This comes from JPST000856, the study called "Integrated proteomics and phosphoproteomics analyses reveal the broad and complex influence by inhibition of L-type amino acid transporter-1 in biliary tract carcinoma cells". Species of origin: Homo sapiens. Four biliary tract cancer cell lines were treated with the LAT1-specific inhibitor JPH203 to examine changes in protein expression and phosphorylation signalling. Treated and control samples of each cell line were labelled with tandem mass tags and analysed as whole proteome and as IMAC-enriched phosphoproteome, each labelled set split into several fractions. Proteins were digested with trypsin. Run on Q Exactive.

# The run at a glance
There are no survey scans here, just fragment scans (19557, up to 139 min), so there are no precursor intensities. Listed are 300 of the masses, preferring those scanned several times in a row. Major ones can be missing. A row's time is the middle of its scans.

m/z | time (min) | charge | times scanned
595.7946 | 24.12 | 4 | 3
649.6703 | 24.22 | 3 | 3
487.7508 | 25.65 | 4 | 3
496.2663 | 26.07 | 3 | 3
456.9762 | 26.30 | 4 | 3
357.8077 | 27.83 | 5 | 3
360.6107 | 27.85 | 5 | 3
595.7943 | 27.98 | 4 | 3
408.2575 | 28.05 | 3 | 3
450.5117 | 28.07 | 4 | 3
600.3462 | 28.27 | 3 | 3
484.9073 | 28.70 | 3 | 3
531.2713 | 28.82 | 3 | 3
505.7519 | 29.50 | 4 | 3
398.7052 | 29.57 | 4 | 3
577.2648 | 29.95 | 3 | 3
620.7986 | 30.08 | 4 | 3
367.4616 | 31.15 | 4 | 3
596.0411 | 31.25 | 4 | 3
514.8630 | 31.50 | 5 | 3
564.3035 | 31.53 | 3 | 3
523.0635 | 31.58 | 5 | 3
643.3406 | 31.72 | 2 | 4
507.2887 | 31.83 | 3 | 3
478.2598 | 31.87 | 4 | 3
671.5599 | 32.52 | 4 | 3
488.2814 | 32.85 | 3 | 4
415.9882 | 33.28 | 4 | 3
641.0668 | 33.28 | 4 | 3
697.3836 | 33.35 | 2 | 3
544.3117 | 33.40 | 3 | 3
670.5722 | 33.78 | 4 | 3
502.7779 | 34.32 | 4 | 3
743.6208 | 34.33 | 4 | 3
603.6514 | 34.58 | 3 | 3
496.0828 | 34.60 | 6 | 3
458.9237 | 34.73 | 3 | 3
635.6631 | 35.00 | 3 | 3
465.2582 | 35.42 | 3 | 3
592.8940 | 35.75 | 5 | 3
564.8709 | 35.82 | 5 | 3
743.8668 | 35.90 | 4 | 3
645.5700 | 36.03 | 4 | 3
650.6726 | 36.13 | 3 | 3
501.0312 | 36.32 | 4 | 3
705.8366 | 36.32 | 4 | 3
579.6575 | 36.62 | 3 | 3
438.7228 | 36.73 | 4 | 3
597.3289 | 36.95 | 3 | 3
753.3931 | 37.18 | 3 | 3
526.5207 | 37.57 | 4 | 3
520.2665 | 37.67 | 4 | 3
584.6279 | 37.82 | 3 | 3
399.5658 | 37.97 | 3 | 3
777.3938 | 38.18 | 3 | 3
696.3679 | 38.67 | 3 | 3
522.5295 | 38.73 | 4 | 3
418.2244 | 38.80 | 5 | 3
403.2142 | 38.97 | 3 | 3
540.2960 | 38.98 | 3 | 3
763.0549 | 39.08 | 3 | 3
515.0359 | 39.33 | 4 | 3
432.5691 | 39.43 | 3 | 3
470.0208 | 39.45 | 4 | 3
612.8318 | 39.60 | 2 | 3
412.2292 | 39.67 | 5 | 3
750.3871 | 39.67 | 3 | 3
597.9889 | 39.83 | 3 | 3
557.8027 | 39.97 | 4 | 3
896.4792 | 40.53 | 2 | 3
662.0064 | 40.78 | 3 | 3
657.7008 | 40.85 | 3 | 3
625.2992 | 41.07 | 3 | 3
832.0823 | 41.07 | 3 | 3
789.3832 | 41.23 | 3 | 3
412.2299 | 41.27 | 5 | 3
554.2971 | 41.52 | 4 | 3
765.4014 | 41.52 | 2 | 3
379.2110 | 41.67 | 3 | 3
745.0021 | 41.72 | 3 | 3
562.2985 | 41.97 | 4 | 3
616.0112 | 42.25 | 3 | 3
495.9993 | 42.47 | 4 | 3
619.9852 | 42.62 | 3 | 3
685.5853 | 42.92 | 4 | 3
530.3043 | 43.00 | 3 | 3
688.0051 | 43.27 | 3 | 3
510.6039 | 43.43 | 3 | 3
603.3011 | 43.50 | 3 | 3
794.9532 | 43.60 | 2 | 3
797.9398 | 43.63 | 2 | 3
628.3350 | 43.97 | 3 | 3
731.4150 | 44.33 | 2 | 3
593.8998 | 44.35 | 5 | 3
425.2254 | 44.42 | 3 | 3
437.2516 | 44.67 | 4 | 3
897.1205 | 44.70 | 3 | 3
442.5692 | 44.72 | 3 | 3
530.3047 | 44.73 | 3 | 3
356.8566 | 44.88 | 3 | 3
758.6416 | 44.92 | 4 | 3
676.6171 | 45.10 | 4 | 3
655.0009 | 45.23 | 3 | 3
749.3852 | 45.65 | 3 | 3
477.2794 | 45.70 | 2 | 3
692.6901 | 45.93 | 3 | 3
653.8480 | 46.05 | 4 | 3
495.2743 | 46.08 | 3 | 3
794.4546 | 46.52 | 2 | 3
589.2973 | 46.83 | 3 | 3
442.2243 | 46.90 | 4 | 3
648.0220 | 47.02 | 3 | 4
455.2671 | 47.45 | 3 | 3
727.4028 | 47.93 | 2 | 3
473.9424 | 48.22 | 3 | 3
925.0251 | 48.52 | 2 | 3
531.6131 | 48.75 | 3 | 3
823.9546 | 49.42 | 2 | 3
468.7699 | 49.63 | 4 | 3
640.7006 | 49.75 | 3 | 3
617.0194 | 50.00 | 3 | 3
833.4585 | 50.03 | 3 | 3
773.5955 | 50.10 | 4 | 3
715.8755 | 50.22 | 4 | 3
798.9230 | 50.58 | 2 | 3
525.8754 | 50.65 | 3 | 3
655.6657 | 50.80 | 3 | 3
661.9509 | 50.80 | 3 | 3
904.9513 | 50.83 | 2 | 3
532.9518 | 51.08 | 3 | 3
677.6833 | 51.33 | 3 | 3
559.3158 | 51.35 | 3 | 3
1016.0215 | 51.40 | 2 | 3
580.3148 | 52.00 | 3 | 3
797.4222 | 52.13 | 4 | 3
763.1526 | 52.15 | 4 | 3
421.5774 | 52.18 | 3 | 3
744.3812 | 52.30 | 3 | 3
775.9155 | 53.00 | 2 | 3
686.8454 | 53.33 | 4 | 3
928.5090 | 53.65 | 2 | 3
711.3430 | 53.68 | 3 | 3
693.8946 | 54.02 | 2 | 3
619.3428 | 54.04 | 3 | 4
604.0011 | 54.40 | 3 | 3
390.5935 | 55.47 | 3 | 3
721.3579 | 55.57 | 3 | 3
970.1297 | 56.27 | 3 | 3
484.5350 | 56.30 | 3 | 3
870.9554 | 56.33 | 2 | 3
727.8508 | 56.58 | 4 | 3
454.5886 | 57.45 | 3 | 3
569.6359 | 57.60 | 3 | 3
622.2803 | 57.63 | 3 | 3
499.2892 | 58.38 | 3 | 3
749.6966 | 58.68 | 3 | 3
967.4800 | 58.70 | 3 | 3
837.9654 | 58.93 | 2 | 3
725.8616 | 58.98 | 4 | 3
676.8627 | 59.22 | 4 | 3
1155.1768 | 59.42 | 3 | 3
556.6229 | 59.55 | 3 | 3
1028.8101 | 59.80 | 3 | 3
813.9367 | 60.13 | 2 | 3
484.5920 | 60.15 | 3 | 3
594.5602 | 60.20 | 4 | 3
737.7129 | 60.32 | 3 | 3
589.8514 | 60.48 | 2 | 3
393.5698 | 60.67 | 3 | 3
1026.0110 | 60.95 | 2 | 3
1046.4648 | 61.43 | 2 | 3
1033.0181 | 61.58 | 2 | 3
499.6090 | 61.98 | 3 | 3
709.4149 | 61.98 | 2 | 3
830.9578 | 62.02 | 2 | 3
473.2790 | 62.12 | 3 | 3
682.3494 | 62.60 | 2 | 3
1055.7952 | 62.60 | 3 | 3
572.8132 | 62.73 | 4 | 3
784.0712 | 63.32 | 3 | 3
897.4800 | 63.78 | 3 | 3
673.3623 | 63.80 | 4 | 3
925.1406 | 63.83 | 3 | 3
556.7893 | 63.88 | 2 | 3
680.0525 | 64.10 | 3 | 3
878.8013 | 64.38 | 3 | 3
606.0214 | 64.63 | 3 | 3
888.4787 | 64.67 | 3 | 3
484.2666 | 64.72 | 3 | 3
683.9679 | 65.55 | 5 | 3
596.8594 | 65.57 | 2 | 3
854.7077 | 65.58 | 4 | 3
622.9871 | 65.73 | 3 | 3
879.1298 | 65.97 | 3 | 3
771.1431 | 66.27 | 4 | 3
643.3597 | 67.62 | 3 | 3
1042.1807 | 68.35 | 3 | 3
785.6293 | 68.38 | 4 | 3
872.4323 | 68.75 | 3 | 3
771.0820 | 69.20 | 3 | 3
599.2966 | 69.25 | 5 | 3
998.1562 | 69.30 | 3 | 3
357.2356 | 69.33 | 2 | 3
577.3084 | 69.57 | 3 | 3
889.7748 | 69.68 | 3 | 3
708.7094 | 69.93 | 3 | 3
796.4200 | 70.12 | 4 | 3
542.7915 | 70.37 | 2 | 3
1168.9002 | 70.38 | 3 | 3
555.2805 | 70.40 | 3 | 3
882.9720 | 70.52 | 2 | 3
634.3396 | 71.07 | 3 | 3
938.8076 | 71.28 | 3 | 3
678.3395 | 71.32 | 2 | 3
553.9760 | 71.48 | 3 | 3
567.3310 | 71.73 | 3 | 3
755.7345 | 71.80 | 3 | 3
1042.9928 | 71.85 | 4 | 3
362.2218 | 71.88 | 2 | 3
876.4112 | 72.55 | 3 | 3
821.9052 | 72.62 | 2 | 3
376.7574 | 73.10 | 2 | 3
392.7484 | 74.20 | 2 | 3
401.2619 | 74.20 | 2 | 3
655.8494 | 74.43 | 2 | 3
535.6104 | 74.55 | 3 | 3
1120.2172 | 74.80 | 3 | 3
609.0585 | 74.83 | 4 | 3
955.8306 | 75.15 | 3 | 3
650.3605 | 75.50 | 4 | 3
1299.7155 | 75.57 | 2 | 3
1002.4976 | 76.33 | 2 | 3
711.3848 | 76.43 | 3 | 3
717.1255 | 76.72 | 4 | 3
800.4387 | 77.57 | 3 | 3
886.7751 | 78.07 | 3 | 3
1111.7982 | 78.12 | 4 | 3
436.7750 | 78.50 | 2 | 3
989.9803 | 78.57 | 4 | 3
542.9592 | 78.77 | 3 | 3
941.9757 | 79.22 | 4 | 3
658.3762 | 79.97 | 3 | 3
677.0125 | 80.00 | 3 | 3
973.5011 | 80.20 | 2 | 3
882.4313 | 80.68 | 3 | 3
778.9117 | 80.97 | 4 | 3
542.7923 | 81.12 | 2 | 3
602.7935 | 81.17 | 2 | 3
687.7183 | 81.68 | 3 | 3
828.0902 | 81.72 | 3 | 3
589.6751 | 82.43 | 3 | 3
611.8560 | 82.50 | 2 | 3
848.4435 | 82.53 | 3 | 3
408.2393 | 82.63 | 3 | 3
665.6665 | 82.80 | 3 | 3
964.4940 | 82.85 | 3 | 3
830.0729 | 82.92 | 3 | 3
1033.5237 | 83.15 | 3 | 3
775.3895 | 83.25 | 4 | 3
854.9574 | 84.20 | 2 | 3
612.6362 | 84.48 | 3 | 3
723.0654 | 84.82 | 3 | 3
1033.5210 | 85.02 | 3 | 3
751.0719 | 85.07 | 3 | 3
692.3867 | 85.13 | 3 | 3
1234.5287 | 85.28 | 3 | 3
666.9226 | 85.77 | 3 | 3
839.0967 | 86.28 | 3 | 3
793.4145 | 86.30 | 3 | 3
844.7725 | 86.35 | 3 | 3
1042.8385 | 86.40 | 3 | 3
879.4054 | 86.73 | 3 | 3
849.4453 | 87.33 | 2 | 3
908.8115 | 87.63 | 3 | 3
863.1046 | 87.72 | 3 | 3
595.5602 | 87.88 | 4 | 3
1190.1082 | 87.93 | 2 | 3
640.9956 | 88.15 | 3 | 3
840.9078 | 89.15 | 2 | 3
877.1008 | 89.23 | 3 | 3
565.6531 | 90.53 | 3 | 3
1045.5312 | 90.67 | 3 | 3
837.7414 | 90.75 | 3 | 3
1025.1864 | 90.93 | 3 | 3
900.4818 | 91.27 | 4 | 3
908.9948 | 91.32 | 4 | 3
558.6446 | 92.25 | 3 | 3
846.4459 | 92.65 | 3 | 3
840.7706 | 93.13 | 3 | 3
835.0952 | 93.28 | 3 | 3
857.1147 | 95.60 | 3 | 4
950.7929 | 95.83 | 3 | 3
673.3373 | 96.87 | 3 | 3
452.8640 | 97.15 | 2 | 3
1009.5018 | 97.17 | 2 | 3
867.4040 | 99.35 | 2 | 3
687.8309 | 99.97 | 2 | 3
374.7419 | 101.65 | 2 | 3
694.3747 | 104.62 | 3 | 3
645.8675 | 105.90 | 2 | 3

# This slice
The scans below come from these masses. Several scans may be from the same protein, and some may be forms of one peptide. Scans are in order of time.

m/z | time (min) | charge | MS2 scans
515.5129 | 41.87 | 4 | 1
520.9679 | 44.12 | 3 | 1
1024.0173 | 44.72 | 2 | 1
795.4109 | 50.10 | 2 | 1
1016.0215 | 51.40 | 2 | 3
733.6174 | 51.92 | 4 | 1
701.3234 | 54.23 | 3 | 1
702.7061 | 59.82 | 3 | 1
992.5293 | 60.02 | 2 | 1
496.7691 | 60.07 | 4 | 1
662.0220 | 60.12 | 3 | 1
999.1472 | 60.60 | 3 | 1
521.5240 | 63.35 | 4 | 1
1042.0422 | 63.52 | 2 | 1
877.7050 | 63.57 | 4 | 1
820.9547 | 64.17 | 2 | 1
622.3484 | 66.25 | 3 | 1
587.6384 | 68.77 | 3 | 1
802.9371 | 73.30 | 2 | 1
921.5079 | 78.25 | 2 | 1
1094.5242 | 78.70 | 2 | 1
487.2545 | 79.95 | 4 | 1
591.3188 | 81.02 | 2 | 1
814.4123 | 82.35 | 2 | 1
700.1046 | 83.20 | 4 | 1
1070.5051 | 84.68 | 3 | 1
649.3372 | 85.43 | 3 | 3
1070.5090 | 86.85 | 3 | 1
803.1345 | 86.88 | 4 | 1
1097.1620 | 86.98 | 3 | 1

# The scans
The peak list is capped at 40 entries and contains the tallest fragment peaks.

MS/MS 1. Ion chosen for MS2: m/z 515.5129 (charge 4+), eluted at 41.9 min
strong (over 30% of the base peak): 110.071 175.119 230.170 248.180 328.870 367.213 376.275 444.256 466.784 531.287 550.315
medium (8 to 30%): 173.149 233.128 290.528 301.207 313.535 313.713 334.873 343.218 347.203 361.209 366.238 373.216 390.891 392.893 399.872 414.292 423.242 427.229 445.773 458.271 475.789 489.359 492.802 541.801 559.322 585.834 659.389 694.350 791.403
Assignment: (+229.16)-RK(+229.16)GS(+79.97)DDAPYSPTAR
Probability correct: 99%
Next best: n/a
What each peak is: 175.12 is y1; 230.17 is intact tag; 347.20 is y3; 399.87 is b6+++; 427.23 is y4-NH3; 444.26 is y4; 492.80 is b5-H3PO4++; 531.29 is y5; 550.32 is b6-H3PO4++; 585.83 is b7-H3PO4++; 694.35 is y6; 791.40 is y7

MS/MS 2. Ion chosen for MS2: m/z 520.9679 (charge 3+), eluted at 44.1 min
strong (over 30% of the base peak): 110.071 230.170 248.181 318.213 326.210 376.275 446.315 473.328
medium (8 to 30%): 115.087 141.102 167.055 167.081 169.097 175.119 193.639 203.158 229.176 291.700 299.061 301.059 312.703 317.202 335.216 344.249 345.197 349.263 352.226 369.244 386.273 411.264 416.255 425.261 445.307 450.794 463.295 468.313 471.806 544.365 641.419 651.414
Assignment: (+229.16)-SYDSLHRPK(+229.16)
Probability correct: 90%
Next best: n/a
What each peak is: 110.07 is imm(H); 230.17 is intact tag; 317.20 is b1; 376.28 is y1; 473.33 is y2

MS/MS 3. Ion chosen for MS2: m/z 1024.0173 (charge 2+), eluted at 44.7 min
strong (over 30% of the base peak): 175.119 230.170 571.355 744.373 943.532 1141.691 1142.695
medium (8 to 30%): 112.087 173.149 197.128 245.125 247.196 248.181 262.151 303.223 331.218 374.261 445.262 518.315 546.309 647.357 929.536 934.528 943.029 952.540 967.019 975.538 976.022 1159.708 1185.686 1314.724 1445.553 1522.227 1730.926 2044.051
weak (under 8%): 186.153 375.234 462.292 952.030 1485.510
Assignment: (+229.16)-TNTM(+15.99)NGSK(+229.16)S(+79.97)PVISR as its M+1 isotope
Probability correct: 75%
Next best: (+229.16)-TNTM(+15.99)NGS(+79.97)K(+229.16)SPVISR as its M+1 isotope - 10%; (+229.16)-TNT(+79.97)M(+15.99)N(+0.98)GSK(+229.16)SPVISR - 5%
What each peak is, assuming the first: 112.09 is imm(R-NH3); 175.12 is y1; 230.17 is intact tag; 245.13 is y2-NH3; 262.15 is y2; 303.22 is a1; 331.22 is b1; 375.23 is y3; 445.26 is b2; 518.32 is a3; 546.31 is b3; 571.36 is y5; 1141.69 is y9-H3PO4; 1142.70 is y9-H3PO4 M+1

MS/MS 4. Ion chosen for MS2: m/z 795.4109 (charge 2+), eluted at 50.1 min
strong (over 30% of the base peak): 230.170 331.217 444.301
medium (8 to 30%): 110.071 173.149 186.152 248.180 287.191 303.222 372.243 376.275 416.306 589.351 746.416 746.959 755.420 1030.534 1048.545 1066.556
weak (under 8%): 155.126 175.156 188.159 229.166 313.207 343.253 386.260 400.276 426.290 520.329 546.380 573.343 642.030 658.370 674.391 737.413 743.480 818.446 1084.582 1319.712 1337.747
Assignment: (+229.16)-TLPSTSSS(+79.97)GSK(+229.16)
Probability correct: 60%
Next best: (+229.16)-TLPS(+79.97)TSSSGSK(+229.16) - 10%; (+229.16)-TLPSTSS(+79.97)SGSK(+229.16) - 10%; (+229.16)-TLPST(+79.97)SSSGSK(+229.16) - 10%
Localization is not certain.
What each peak is, assuming the first: 230.17 is intact tag; 303.22 is a1; 331.22 is b1; 376.28 is y1; 416.31 is a2; 426.29 is b2-H2O; 444.30 is b2; 520.33 is y3; 589.35 is y4-H3PO4; 746.42 is prec-H3PO4++; 1048.55 is y9-H3PO4

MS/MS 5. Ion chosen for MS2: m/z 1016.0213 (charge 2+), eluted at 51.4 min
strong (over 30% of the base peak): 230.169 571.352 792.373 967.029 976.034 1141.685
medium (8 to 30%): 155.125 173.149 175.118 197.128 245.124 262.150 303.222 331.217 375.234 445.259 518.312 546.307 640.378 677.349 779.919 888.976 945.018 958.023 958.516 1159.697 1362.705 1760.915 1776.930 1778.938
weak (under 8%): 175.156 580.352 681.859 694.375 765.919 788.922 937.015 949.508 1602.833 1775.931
Assignment: (+229.16)-TNTMN(+0.98)GS(+79.97)K(+229.16)SPVISR
Probability correct: 90%
Next best: n/a
What each peak is: 175.12 is y1; 197.13 is internal-PV; 230.17 is intact tag; 245.12 is y2-NH3; 262.15 is y2; 303.22 is a1; 331.22 is b1; 375.23 is y3; 445.26 is b2; 518.31 is a3; 546.31 is b3; 571.35 is y5; 640.38 is y6-H2O; 677.35 is b4; 681.86 is b9-H3PO4++; 694.38 is y11-H3PO4++; 779.92 is b11-H3PO4++; 792.37 is b5; 967.03 is prec-H3PO4++; 1141.69 is y9-H3PO4; 1362.71 is b9-H3PO4; 1602.83 is y13-H3PO4

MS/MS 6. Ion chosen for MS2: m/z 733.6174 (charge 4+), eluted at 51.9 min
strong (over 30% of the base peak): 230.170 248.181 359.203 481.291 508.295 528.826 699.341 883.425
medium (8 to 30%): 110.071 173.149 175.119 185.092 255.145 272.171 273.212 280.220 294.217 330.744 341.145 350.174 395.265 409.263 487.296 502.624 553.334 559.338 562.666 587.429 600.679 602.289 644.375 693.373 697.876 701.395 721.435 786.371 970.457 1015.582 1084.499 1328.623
Assignment: (+229.16)-K(+229.16)TEM(+15.99)DK(+229.16)S(+79.97)PFNSPSPQDSPR
Probability correct: 98%
Next best: n/a
What each peak is: 175.12 is y1; 230.17 is intact tag; 255.15 is y2-NH3; 272.17 is y2; 294.22 is b1++; 341.15 is internal-PQD; 350.17 is y6++; 359.20 is y3; 409.26 is b3++; 587.43 is b1; 602.29 is y5; 699.34 is y6; 786.37 is y7; 883.43 is y8; 970.46 is y9; 1015.58 is b5-CH4SO; 1084.50 is y10; 1328.62 is y12

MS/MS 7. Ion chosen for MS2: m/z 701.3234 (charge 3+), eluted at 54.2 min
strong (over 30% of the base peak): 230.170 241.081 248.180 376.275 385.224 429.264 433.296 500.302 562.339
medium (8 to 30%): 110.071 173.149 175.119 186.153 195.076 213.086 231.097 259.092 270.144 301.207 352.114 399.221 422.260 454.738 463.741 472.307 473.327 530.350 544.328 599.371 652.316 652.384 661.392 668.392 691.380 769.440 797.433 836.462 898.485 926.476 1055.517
Assignment: (+229.16)-AQAVS(+79.97)EEEEEEEGK(+229.16)
Probability correct: 99%
Next best: n/a
What each peak is: 230.17 is intact tag; 231.10 is internal-EE-CO; 241.08 is internal-EE-H2O; 259.09 is internal-EE; 301.21 is b1; 376.28 is y1; 429.26 is b2; 433.30 is y2; 472.31 is a3; 500.30 is b3; 544.33 is y3-H2O; 562.34 is y3; 599.37 is b4; 668.39 is b5-H3PO4; 691.38 is y4; 797.43 is b6-H3PO4; 926.48 is b7-H3PO4; 1055.52 is b8-H3PO4

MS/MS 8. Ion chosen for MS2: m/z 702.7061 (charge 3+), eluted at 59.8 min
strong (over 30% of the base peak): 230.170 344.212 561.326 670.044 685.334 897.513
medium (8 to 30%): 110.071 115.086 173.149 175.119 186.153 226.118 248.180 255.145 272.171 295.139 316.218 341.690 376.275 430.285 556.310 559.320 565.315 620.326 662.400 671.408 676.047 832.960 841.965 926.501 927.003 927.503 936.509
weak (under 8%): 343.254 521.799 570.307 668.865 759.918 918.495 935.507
Assignment: (+229.16)-NPEDK(+229.16)S(+79.97)PQLSLSPR
Probability correct: 99%
Next best: n/a
What each peak is: 175.12 is y1; 226.12 is internal-PQ; 230.17 is intact tag; 255.15 is y2-NH3; 272.17 is y2; 316.22 is a1; 344.21 is b1; 521.80 is b5++; 556.31 is b6-H3PO4++; 559.32 is y5; 570.31 is b3; 662.40 is y10-H3PO4++; 668.87 is b8-H3PO4++; 670.04 is prec-H3PO4+++; 685.33 is b4; 832.96 is y13-H3PO4++; 897.51 is y8

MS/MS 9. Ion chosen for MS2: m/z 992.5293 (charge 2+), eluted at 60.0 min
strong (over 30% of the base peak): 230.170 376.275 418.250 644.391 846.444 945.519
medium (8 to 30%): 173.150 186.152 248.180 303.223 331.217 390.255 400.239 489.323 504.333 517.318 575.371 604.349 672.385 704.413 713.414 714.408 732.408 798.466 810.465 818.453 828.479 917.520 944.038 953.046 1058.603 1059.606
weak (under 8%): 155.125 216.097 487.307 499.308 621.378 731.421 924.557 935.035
Assignment: (+229.16)-TSVSQNVIPSS(+79.97)AQK(+229.16)
Probability correct: 80%
Next best: (+229.16)-TSVSQNVIPS(+79.97)SAQK(+229.16) - 20%
Localization is not certain.
What each peak is, assuming the first: 216.10 is internal-SQ; 230.17 is intact tag; 303.22 is a1; 331.22 is b1; 376.28 is y1; 390.26 is a2; 400.24 is b2-H2O; 418.25 is b2; 487.31 is y2-NH3; 489.32 is a3; 499.31 is b3-H2O; 504.33 is y2; 517.32 is b3; 575.37 is y3; 604.35 is b4; 644.39 is y4-H3PO4; 704.41 is a5; 731.42 is y5-H3PO4; 732.41 is b5; 818.45 is a6; 828.48 is y6-H3PO4; 846.44 is b6; 917.52 is a7; 945.52 is b7; 1058.60 is b8; 1059.61 is b8 M+1

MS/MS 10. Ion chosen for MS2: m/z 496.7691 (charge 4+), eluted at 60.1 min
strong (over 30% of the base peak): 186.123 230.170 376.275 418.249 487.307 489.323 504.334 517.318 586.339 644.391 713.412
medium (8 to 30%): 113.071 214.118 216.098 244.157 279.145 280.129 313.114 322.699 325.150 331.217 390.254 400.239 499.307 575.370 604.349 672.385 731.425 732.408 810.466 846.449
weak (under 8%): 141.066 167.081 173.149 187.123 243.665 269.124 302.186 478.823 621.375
Assignment: (+229.16)-TSVSQNVIPSS(+79.97)AQK(+229.16)
Probability correct: 95%
Next best: (+229.16)-TSVSQNVIPS(+79.97)SAQK(+229.16) - 5%
Localization is not certain.
What each peak is, assuming the first: 186.12 is internal-NV-CO; 214.12 is internal-NV; 216.10 is internal-SQ; 230.17 is intact tag; 244.16 is y2-NH3++; 322.70 is y4-H3PO4++; 331.22 is b1; 376.28 is y1; 390.25 is a2; 400.24 is b2-H2O; 418.25 is b2; 487.31 is y2-NH3; 489.32 is a3; 499.31 is b3-H2O; 504.33 is y2; 517.32 is b3; 575.37 is y3; 586.34 is b4-H2O; 604.35 is b4; 644.39 is y4-H3PO4; 731.43 is y5-H3PO4; 732.41 is b5; 846.45 is b6

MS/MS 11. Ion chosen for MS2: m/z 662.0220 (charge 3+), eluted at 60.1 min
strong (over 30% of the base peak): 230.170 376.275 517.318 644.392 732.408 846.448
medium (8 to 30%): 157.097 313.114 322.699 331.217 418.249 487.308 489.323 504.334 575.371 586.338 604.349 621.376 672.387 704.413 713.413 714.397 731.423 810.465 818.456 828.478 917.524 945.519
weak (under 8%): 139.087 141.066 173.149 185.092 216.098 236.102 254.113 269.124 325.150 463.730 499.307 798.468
Same neutral mass as scan 10, at another charge and at about the same time. Recurring here: that scan's b2, b3, b4, b5, b6, y1, y2 and y3.
Assignment: (+229.16)-TSVSQNVIPSS(+79.97)AQK(+229.16)
Probability correct: 85%
Next best: (+229.16)-TSVSQNVIPS(+79.97)SAQK(+229.16) - 10%
Localization is not certain.
What each peak is, assuming the first: 157.10 is internal-PS-CO; 185.09 is internal-PS; 216.10 is internal-SQ; 230.17 is intact tag; 322.70 is y4-H3PO4++; 331.22 is b1; 376.28 is y1; 418.25 is b2; 463.73 is y6++; 487.31 is y2-NH3; 489.32 is a3; 499.31 is b3-H2O; 504.33 is y2; 517.32 is b3; 575.37 is y3; 586.34 is b4-H2O; 604.35 is b4; 644.39 is y4-H3PO4; 704.41 is a5; 714.40 is b5-H2O; 731.42 is y5-H3PO4; 732.41 is b5; 818.46 is a6; 828.48 is y6-H3PO4; 846.45 is b6; 917.52 is a7; 945.52 is b7

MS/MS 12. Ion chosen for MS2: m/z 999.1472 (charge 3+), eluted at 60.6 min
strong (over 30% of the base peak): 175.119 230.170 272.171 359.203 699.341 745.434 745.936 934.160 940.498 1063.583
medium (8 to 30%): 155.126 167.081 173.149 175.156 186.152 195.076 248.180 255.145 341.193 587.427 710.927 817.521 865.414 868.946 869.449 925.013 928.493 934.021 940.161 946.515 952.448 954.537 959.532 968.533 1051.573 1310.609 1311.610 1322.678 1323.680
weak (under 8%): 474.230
Relative to scan 6, this peptide measures about 63.98 Da heavier. The peaks in common include that scan's b1, y1, y2, y3 and y6.
Assignment: (+229.16)-K(+229.16)TEMDK(+229.16)S(+79.97)PFNSPS(+79.97)PQDSPR
Probability correct: 95%
Next best: n/a
What each peak is: 175.12 is y1; 230.17 is intact tag; 255.15 is y2-NH3; 272.17 is y2; 341.19 is y3-H2O; 359.20 is y3; 474.23 is y4; 587.43 is b1; 699.34 is y6; 710.93 is b6++; 745.43 is b7-H3PO4++; 745.94 is b7-H3PO4++ M+1; 817.52 is b3; 865.41 is y8-H3PO4; 952.45 is y9-H3PO4; 1063.58 is b5; 1310.61 is y12-H3PO4; 1311.61 is y12-H3PO4 M+1

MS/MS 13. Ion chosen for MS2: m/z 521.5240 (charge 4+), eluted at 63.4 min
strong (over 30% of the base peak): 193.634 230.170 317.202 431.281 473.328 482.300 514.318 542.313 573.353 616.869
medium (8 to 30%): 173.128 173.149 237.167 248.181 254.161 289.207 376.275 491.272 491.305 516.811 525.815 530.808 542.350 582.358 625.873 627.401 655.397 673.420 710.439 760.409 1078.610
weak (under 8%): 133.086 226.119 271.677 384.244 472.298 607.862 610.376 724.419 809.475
Assignment: (+229.16)-SPQLS(+79.97)LSPRPAS(+79.97)PK(+229.16)
Probability correct: 90%
Next best: (+229.16)-SPQLSLS(+79.97)PRPAS(+79.97)PK(+229.16) - 10%
Localization is not certain.
What each peak is, assuming the first: 226.12 is internal-PQ; 230.17 is intact tag; 237.17 is y2++; 254.16 is internal-PR; 271.68 is y3-H3PO4++; 289.21 is a1; 317.20 is b1; 376.28 is y1; 473.33 is y2; 482.30 is y7-H3PO4++; 514.32 is a3; 525.82 is y8-H3PO4++; 542.31 is b3; 542.35 is y3-H3PO4; 582.36 is y9-H3PO4++; 627.40 is a4; 655.40 is b4; 710.44 is y5-H3PO4; 724.42 is b5-H3PO4

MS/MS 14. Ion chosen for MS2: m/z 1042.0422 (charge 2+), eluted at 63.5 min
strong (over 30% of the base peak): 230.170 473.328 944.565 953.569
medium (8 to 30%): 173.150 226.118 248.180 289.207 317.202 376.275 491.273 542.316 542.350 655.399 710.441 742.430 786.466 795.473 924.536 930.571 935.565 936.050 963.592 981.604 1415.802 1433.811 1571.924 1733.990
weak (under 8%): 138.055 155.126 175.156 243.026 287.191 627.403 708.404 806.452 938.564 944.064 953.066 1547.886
Same neutral mass as scan 13, at another charge and at about the same time. A modification may sit on another residue here, which would move the fragments between the two sites. Shared peaks include scan 13's b1, b3, b4, y1 and y2.
Assignment: (+229.16)-SPQLSLS(+79.97)PRPAS(+79.97)PK(+229.16)
Probability correct: 99%
Next best: n/a
What each peak is: 230.17 is intact tag; 289.21 is a1; 317.20 is b1; 376.28 is y1; 473.33 is y2; 542.32 is b3; 542.35 is y3-H3PO4; 627.40 is a4; 655.40 is b4; 710.44 is y5-H3PO4; 742.43 is b5; 924.54 is b7-H3PO4; 963.59 is y7-H3PO4

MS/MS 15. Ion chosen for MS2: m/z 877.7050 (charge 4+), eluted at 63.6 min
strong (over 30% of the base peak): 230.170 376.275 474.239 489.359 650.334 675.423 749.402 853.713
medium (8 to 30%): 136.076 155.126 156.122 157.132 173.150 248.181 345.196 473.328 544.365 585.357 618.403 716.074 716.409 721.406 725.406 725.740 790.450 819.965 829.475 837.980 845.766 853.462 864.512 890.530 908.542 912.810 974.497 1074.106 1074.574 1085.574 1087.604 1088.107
Assignment: (+229.16)-EDK(+229.16)PK(+229.16)PVRDEYEYVS(+79.97)DDGELK(+229.16)
Probability correct: 85%
Next best: n/a
What each peak is: 136.08 is imm(Y); 230.17 is intact tag; 376.28 is y1; 474.24 is b2; 489.36 is y2; 618.40 is y3; 675.42 is y4; 725.41 is b12+++; 725.74 is b12+++ M+1; 790.45 is y5; 974.50 is y7-H3PO4; 1087.60 is b12++; 1088.11 is b12++ M+1

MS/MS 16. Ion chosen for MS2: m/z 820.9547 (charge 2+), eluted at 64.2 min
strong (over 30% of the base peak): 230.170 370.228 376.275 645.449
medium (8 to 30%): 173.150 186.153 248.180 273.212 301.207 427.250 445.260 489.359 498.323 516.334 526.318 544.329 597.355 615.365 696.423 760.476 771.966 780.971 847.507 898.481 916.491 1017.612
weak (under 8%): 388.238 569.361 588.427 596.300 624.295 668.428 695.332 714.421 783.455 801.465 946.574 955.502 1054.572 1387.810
Assignment: (+229.16)-AS(+79.97)GVAVSDGVIK(+229.16)
Probability correct: 99%
Next best: n/a
What each peak is: 230.17 is intact tag; 273.21 is a1; 301.21 is b1; 370.23 is b2-H3PO4; 376.28 is y1; 427.25 is b3-H3PO4; 489.36 is y2; 526.32 is b4-H3PO4; 588.43 is y3; 596.30 is a4; 597.36 is b5-H3PO4; 624.30 is b4; 645.45 is y4; 695.33 is b5; 696.42 is b6-H3PO4; 760.48 is y5; 771.97 is prec-H3PO4++; 783.46 is b7-H3PO4; 847.51 is y6; 898.48 is b8-H3PO4; 946.57 is y7; 955.50 is b9-H3PO4; 1017.61 is y8; 1054.57 is b10-H3PO4

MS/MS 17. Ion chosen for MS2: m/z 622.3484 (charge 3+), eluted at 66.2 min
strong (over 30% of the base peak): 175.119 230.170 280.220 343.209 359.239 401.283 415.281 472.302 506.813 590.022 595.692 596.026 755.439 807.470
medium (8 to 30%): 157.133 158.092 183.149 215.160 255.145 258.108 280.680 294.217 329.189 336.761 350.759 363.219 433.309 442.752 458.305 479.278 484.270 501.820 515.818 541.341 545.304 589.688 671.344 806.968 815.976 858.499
Assignment: (+229.16)-K(+229.16)LENS(+79.97)PLGEALR
Probability correct: 99%
Next best: n/a
What each peak is: 158.09 is y1-NH3; 175.12 is y1; 230.17 is intact tag; 258.11 is internal-GEA; 294.22 is b1++; 350.76 is b2++; 359.24 is y3; 415.28 is b3++; 472.30 is b4++; 506.81 is b5-H3PO4++; 545.30 is y5; 589.69 is prec-H3PO4+++; 590.02 is prec-H3PO4+++ M+1; 755.44 is y7

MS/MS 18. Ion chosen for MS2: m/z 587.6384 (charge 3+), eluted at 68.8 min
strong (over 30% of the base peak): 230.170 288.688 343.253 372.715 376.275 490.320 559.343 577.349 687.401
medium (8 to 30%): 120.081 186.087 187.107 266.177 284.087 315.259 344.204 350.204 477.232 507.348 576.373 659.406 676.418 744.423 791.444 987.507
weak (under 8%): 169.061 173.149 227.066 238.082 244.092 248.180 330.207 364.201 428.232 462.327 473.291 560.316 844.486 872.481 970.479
Assignment: (+229.16)-LFS(+79.97)QGQDVSNK(+229.16)
Probability correct: 99%
Next best: n/a
What each peak is: 120.08 is imm(F); 186.09 is internal-QG; 187.11 is internal-VS; 230.17 is intact tag; 244.09 is internal-QD; 315.26 is a1; 343.25 is b1; 376.28 is y1; 462.33 is a2; 473.29 is y2-NH3; 490.32 is b2; 559.34 is b3-H3PO4; 577.35 is y3; 676.42 is y4; 687.40 is b4-H3PO4; 744.42 is b5-H3PO4; 791.44 is y5; 872.48 is b6-H3PO4; 987.51 is b7-H3PO4

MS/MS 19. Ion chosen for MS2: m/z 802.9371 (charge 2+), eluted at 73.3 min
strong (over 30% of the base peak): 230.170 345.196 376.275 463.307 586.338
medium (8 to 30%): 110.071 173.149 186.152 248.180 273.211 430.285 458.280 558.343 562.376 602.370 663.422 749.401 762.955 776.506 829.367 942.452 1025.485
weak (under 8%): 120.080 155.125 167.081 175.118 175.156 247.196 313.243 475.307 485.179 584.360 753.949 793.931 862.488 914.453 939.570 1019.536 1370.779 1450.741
Assignment: (+229.16)-DLQY(+79.97)ITVSK(+229.16)
Probability correct: 99%
Next best: n/a
What each peak is: 230.17 is intact tag; 345.20 is b1; 376.28 is y1; 430.29 is a2; 458.28 is b2; 463.31 is y2; 485.18 is internal-LQY(+79.97); 558.34 is a3; 562.38 is y3; 586.34 is b3; 663.42 is y4; 753.95 is prec-H3PO4++; 776.51 is y5; 793.93 is prec-H2O++; 829.37 is b4; 914.45 is a5; 942.45 is b5; 1019.54 is y6; 1025.49 is b6-H2O

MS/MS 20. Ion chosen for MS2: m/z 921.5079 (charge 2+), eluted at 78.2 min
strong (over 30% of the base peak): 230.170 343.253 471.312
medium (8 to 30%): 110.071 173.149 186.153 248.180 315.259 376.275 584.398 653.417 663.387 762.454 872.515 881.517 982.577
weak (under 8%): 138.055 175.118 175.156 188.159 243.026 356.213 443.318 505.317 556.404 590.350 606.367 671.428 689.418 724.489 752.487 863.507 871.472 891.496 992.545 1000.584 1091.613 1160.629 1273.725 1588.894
Assignment: (+229.16)-LQLS(+79.97)VTEVGTEK(+229.16)
Probability correct: 98%
Next best: n/a
What each peak is: 230.17 is intact tag; 315.26 is a1; 343.25 is b1; 376.28 is y1; 443.32 is a2; 471.31 is b2; 505.32 is y2; 556.40 is a3; 584.40 is b3; 606.37 is y3; 653.42 is b4-H3PO4; 663.39 is y4; 752.49 is b5-H3PO4; 762.45 is y5; 872.52 is prec-H3PO4++; 891.50 is y6; 982.58 is b7-H3PO4; 992.55 is y7; 1091.61 is y8; 1160.63 is y9-H3PO4; 1273.73 is y10-H3PO4

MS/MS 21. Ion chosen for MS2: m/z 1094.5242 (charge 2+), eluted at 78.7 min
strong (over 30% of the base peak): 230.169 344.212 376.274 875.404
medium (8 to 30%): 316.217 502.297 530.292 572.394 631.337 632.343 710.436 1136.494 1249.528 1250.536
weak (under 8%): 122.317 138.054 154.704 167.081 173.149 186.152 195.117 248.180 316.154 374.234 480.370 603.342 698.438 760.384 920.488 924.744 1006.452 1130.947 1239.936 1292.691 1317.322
Assignment: (+229.16)-NWTEDMEGGISS(+79.97)PVK(+229.16)
Probability correct: 75%
Next best: (+229.16)-NWTEDMEGGIS(+79.97)SPVK(+229.16) - 20%
Localization is not certain.
What each peak is, assuming the first: 230.17 is intact tag; 316.22 is a1; 344.21 is b1; 376.27 is y1; 502.30 is a2; 530.29 is b2; 572.39 is y3; 603.34 is a3; 631.34 is b3; 760.38 is b4; 875.40 is b5; 1006.45 is b6; 1249.53 is b9; 1250.54 is b9 M+1

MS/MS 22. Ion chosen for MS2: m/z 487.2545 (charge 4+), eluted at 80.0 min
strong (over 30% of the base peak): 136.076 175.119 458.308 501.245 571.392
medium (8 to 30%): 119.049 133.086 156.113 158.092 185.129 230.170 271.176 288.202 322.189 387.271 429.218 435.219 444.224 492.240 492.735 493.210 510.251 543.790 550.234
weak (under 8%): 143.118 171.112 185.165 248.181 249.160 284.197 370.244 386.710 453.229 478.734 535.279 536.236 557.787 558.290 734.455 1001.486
Assignment: (+229.16)-RTSS(+79.97)EDNLYLAVLR
Probability correct: 40%
Next best: (+229.16)-RTS(+79.97)SEDNLYLAVLR - 35%; (+229.16)-RT(+79.97)SSEDNLYLAVLR - 20%
Localization is not certain.
What each peak is, assuming the first: 136.08 is imm(Y); 143.12 is internal-AV-CO; 158.09 is y1-NH3; 171.11 is internal-AV; 175.12 is y1; 185.13 is internal-LA; 230.17 is intact tag; 271.18 is y2-NH3; 284.20 is internal-LAV; 288.20 is y2; 322.19 is b4-H3PO4++; 370.24 is y3-NH3; 386.71 is b5-H3PO4++; 387.27 is y3; 444.22 is b6-H3PO4++; 458.31 is y4; 493.21 is b6++; 501.25 is b7-H3PO4++; 550.23 is b7++; 557.79 is b8-H3PO4++; 558.29 is b8-H3PO4++ M+1; 571.39 is y5; 734.46 is y6; 1001.49 is b7-H3PO4

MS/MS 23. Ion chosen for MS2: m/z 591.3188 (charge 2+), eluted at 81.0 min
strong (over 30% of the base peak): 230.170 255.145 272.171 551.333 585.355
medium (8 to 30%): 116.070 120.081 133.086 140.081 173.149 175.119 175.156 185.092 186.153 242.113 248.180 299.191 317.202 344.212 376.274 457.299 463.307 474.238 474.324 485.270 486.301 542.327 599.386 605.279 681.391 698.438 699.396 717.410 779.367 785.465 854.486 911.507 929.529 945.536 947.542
Assignment: (+229.16)-S(+79.97)WITIPR
Probability correct: 99%
Next best: n/a
What each peak is: 175.12 is y1; 230.17 is intact tag; 255.15 is y2-NH3; 272.17 is y2; 485.27 is b2-H3PO4; 486.30 is y4; 542.33 is prec-H3PO4++; 599.39 is y5; 699.40 is b4-H3PO4; 779.37 is b4-H2O; 785.47 is y6

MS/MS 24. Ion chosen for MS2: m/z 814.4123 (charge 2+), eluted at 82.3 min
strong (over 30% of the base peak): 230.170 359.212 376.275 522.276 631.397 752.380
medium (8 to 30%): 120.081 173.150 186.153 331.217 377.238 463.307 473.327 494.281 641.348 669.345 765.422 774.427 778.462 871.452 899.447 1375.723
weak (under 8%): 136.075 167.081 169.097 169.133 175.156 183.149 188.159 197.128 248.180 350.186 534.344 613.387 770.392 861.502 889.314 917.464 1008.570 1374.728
Assignment: (+229.16)-EYFT(+79.97)FPASK(+229.16)
Probability correct: 99%
Next best: n/a
What each peak is: 120.08 is imm(F); 136.08 is imm(Y); 169.10 is internal-PA; 230.17 is intact tag; 331.22 is a1; 359.21 is b1; 376.28 is y1; 463.31 is y2; 494.28 is a2; 522.28 is b2; 534.34 is y3; 613.39 is y4-H2O; 631.40 is y4; 641.35 is a3; 669.35 is b3; 752.38 is b4-H3PO4; 765.42 is prec-H3PO4++; 778.46 is y5; 861.50 is y6-H3PO4; 899.45 is b5-H3PO4; 1008.57 is y7-H3PO4

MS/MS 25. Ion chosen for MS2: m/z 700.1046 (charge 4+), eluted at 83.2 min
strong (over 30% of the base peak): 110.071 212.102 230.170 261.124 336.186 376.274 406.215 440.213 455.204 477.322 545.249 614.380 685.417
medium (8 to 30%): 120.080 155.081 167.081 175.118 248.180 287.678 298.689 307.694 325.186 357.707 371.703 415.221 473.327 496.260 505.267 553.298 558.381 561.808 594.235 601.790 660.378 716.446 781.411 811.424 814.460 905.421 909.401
Assignment: (+229.16)-SRES(+79.97)AS(+79.97)PTIPNLDLLEAHTK(+229.16)
Probability correct: 75%
Next best: (+229.16)-S(+79.97)RESAS(+79.97)PTIPNLDLLEAHTK(+229.16) - 10%
Localization is not certain.
What each peak is, assuming the first: 110.07 is imm(H); 212.10 is internal-PN; 230.17 is intact tag; 298.69 is y3-H2O++; 307.69 is y3++; 325.19 is internal-IPN; 336.19 is b4-H3PO4++; 371.70 is b5-H3PO4++; 376.27 is y1; 440.21 is internal-PNLD; 455.20 is b6-H3PO4++; 477.32 is y2; 553.30 is internal-PNLDL; 594.24 is b8-H2O++; 614.38 is y3; 685.42 is y4; 814.46 is y5; 909.40 is b6-H3PO4

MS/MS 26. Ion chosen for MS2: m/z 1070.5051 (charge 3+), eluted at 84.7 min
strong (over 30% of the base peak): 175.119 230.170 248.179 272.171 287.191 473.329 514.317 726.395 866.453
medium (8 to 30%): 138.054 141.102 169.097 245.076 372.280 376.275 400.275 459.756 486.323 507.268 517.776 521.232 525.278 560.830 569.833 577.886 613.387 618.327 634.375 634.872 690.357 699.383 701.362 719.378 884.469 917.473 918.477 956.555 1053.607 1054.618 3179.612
Assignment: (+229.16)-GLNPDGT(+79.97)PALSTLGGFS(+79.97)PASK(+229.16)PSS(+79.97)PR
Probability correct: 30%
Next best: (+229.16)-GLNPDGTPALS(+79.97)TLGGFS(+79.97)PASK(+229.16)PSS(+79.97)PR - 10%; (+229.16)-GLNPDGT(+79.97)PALS(+79.97)TLGGFSPASK(+229.16)PSS(+79.97)PR - 5%; (+229.16)-GLNPDGT(+79.97)PALST(+79.97)LGGFSPASK(+229.16)PSS(+79.97)PR - 5%
Localization is not certain.
What each peak is, assuming the first: 141.10 is internal-PA-CO; 169.10 is internal-PA; 175.12 is y1; 230.17 is intact tag; 272.17 is y2; 287.19 is b1; 372.28 is a2; 400.28 is b2; 486.32 is a3; 514.32 is b3; 525.28 is y5-H3PO4; 613.39 is internal-PASK(+229.16); 726.40 is b5; 866.45 is b7-H3PO4

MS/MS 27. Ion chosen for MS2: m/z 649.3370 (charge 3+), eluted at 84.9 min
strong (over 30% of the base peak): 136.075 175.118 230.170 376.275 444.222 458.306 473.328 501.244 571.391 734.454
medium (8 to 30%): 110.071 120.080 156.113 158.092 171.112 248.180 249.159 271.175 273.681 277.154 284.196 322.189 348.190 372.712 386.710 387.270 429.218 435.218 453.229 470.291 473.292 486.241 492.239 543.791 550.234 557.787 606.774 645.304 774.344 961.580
Assignment: (+229.16)-RTSS(+79.97)EDNLYLAVLR
Probability correct: 70%
Next best: (+229.16)-RTS(+79.97)SEDNLYLAVLR - 20%; (+229.16)-RT(+79.97)SSEDNLYLAVLR - 5%
Localization is not certain.
What each peak is, assuming the first: 136.08 is imm(Y); 158.09 is y1-NH3; 171.11 is internal-AV; 175.12 is y1; 230.17 is intact tag; 249.16 is internal-LY-CO; 271.18 is y2-NH3; 277.15 is internal-LY; 284.20 is internal-LAV; 322.19 is b4-H3PO4++; 348.19 is internal-YLA; 386.71 is b5-H3PO4++; 387.27 is y3; 444.22 is b6-H3PO4++; 458.31 is y4; 470.29 is b2-NH3; 501.24 is b7-H3PO4++; 550.23 is b7++; 557.79 is b8-H3PO4++; 571.39 is y5; 606.77 is b8++; 734.45 is y6; 961.58 is y8

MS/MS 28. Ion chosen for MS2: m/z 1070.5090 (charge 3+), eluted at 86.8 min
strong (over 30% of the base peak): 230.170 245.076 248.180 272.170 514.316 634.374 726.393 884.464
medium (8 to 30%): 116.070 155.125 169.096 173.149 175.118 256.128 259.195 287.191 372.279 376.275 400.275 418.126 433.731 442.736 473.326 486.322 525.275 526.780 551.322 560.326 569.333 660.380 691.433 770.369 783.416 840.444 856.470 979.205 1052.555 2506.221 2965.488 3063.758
Assignment: (+229.16)-GLNPDGTPALS(+79.97)TLGGFS(+79.97)PASK(+229.16)PSS(+79.97)PR
Probability correct: 35%
Next best: (+229.16)-GLNPDGTPALST(+79.97)LGGFS(+79.97)PASK(+229.16)PSS(+79.97)PR - 30%; (+229.16)-GLNPDGTPALS(+79.97)T(+79.97)LGGFSPASK(+229.16)PSS(+79.97)PR - 5%
Localization is not certain.
What each peak is, assuming the first: 169.10 is internal-PA; 175.12 is y1; 230.17 is intact tag; 256.13 is internal-GTP; 259.20 is a1; 272.17 is y2; 287.19 is b1; 372.28 is a2; 400.28 is b2; 486.32 is a3; 514.32 is b3; 525.28 is y5-H3PO4; 569.33 is y9-H3PO4++; 726.39 is b5; 783.42 is b6; 856.47 is a7; 884.46 is b7; 1052.56 is b9

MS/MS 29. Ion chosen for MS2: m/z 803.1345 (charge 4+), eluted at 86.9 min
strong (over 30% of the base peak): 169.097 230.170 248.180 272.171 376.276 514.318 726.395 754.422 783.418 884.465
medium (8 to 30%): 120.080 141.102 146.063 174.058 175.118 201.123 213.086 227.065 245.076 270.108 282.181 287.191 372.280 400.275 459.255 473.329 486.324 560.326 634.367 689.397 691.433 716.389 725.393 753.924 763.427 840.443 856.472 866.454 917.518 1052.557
Assignment: (+229.16)-GLNPDGTPALSTLGGFS(+79.97)PASK(+229.16)PS(+79.97)S(+79.97)PR
Probability correct: 15%
Next best: (+229.16)-GLNPDGTPALS(+79.97)TLGGFS(+79.97)PASK(+229.16)PSS(+79.97)PR - 15%; (+229.16)-GLNPDGTPALST(+79.97)LGGFS(+79.97)PASK(+229.16)PSS(+79.97)PR - 15%; (+229.16)-GLNPDGTPALSTLGGFS(+79.97)PAS(+79.97)K(+229.16)PSS(+79.97)PR - 10%
Localization is not certain.
What each peak is, assuming the first: 120.08 is imm(F); 141.10 is internal-PA-CO; 169.10 is internal-PA; 175.12 is y1; 201.12 is internal-LS; 213.09 is internal-PD; 230.17 is intact tag; 270.11 is internal-PDG; 272.17 is y2; 282.18 is internal-PAL; 287.19 is b1; 372.28 is a2; 400.28 is b2; 486.32 is a3; 514.32 is b3; 726.40 is b5; 783.42 is b6; 856.47 is a7; 866.45 is b7-H2O; 884.47 is b7; 1052.56 is b9

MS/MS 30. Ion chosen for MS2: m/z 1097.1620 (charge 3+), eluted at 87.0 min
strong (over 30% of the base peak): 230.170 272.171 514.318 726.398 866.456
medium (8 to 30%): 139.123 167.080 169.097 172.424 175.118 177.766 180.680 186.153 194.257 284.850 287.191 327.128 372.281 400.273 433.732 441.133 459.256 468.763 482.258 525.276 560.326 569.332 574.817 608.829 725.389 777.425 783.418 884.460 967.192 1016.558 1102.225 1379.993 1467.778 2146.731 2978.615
Assignment: (+229.16)-GLNPDGT(+79.97)PALS(+79.97)TLGGFS(+79.97)PASK(+229.16)PSS(+79.97)PR
Probability correct: 35%
Next best: (+229.16)-GLNPDGT(+79.97)PALST(+79.97)LGGFS(+79.97)PASK(+229.16)PSS(+79.97)PR - 25%; (+229.16)-GLNPDGT(+79.97)PALS(+79.97)T(+79.97)LGGFSPASK(+229.16)PSS(+79.97)PR - 5%
Localization is not certain.
What each peak is, assuming the first: 169.10 is internal-PA; 175.12 is y1; 230.17 is intact tag; 272.17 is y2; 287.19 is b1; 327.13 is internal-NPD; 372.28 is a2; 400.27 is b2; 514.32 is b3; 525.28 is y5-H3PO4; 569.33 is y9-H3PO4++; 726.40 is b5; 783.42 is b6; 866.46 is b7-H3PO4

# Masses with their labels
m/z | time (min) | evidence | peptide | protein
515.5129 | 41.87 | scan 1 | (+229.16)-RK(+229.16)GS(+79.97)DDAPYSPTAR | PHF2
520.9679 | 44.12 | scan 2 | (+229.16)-SYDSLHRPK(+229.16) | ENAH
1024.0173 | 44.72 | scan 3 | (+229.16)-TNTM(+15.99)NGSK(+229.16)S(+79.97)PVISR as its M+1 isotope (modification uncertain) | ENAH
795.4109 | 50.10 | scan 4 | (+229.16)-TLPSTSSS(+79.97)GSK(+229.16) (site uncertain) | NFIC
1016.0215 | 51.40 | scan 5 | (+229.16)-TNTMN(+0.98)GS(+79.97)K(+229.16)SPVISR | ENAH
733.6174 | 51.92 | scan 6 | (+229.16)-K(+229.16)TEM(+15.99)DK(+229.16)S(+79.97)PFNSPSPQDSPR | NFIC
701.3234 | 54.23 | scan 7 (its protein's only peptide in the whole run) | (+229.16)-AQAVS(+79.97)EEEEEEEGK(+229.16) | DDX24 (rests on one peptide)
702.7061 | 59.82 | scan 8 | (+229.16)-NPEDK(+229.16)S(+79.97)PQLSLSPR | WIZ
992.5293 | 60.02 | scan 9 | (+229.16)-TSVSQNVIPSS(+79.97)AQK(+229.16) (site uncertain) | CENPC
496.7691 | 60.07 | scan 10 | (+229.16)-TSVSQNVIPSS(+79.97)AQK(+229.16) (site uncertain) | CENPC
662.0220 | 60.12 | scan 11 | (+229.16)-TSVSQNVIPSS(+79.97)AQK(+229.16) (site uncertain) | CENPC
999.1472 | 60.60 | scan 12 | (+229.16)-K(+229.16)TEMDK(+229.16)S(+79.97)PFNSPS(+79.97)PQDSPR | NFIC
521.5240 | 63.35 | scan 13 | (+229.16)-SPQLS(+79.97)LSPRPAS(+79.97)PK(+229.16) (site uncertain) | WIZ
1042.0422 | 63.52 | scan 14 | (+229.16)-SPQLSLS(+79.97)PRPAS(+79.97)PK(+229.16) | WIZ
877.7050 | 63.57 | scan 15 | (+229.16)-EDK(+229.16)PK(+229.16)PVRDEYEYVS(+79.97)DDGELK(+229.16) | PHF2
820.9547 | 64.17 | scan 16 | (+229.16)-AS(+79.97)GVAVSDGVIK(+229.16) | CFL1
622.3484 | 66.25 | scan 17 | (+229.16)-K(+229.16)LENS(+79.97)PLGEALR | OCIAD1
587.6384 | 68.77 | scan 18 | (+229.16)-LFS(+79.97)QGQDVSNK(+229.16) | AFDN
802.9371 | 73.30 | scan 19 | (+229.16)-DLQY(+79.97)ITVSK(+229.16) | AFDN
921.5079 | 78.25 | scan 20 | (+229.16)-LQLS(+79.97)VTEVGTEK(+229.16) | AFDN
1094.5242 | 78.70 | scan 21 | (+229.16)-NWTEDMEGGISS(+79.97)PVK(+229.16) (site uncertain) | NFIC
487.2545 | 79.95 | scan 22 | (+229.16)-RTSS(+79.97)EDNLYLAVLR (site uncertain) | PLEC
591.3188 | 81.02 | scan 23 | (+229.16)-S(+79.97)WITIPR | CENPC
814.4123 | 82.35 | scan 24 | (+229.16)-EYFT(+79.97)FPASK(+229.16) | AFDN
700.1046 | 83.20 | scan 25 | (+229.16)-SRES(+79.97)AS(+79.97)PTIPNLDLLEAHTK(+229.16) (site uncertain) | PHF2
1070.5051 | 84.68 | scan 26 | (+229.16)-GLNPDGT(+79.97)PALSTLGGFS(+79.97)PASK(+229.16)PSS(+79.97)PR (only a guess) | CCNL1, if the peptide is right
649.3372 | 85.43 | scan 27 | (+229.16)-RTSS(+79.97)EDNLYLAVLR (site uncertain) | PLEC
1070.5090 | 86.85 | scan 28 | (+229.16)-GLNPDGTPALS(+79.97)TLGGFS(+79.97)PASK(+229.16)PSS(+79.97)PR (only a guess) | CCNL1, if the peptide is right
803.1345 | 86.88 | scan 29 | (+229.16)-GLNPDGTPALSTLGGFS(+79.97)PASK(+229.16)PS(+79.97)S(+79.97)PR (only a guess) | CCNL1, if the peptide is right
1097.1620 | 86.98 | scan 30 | (+229.16)-GLNPDGT(+79.97)PALS(+79.97)TLGGFS(+79.97)PASK(+229.16)PSS(+79.97)PR (only a guess) | CCNL1, if the peptide is right

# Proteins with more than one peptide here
- Scans 1, 15 and 25: 3 peptides of Lysine-specific demethylase PHF2 (PHF2, O75151). These scans cover residues 534-553, 667-687 and 896-909 of its 1096 residues.
- Scans 2, 3 and 5: 2 peptides of Protein enabled homolog (ENAH, Q8N8S7). These scans cover residues 500-513 and 528-536 of its 591 residues.
- Scans 4, 6, 12 and 21: 3 peptides of Nuclear factor 1 C-type (NFIC, P08651). These scans cover residues 270-280 and 312-345 of its 508 residues.
- Scans 8, 13 and 14: 2 peptides of Protein Wiz (WIZ, O95785). These scans cover residues 1001-1019 of its 1651 residues.
- Scans 9, 10, 11 and 23: 2 peptides of Centromere protein C (CENPC, Q03188). These scans cover residues 167-180 and 316-322 of its 943 residues.
- Scans 18, 19, 20 and 24: 4 peptides of Afadin (AFDN, P55196). These scans cover residues 421-432, 1229-1237, 1494-1502 and 1797-1807 of its 1824 residues.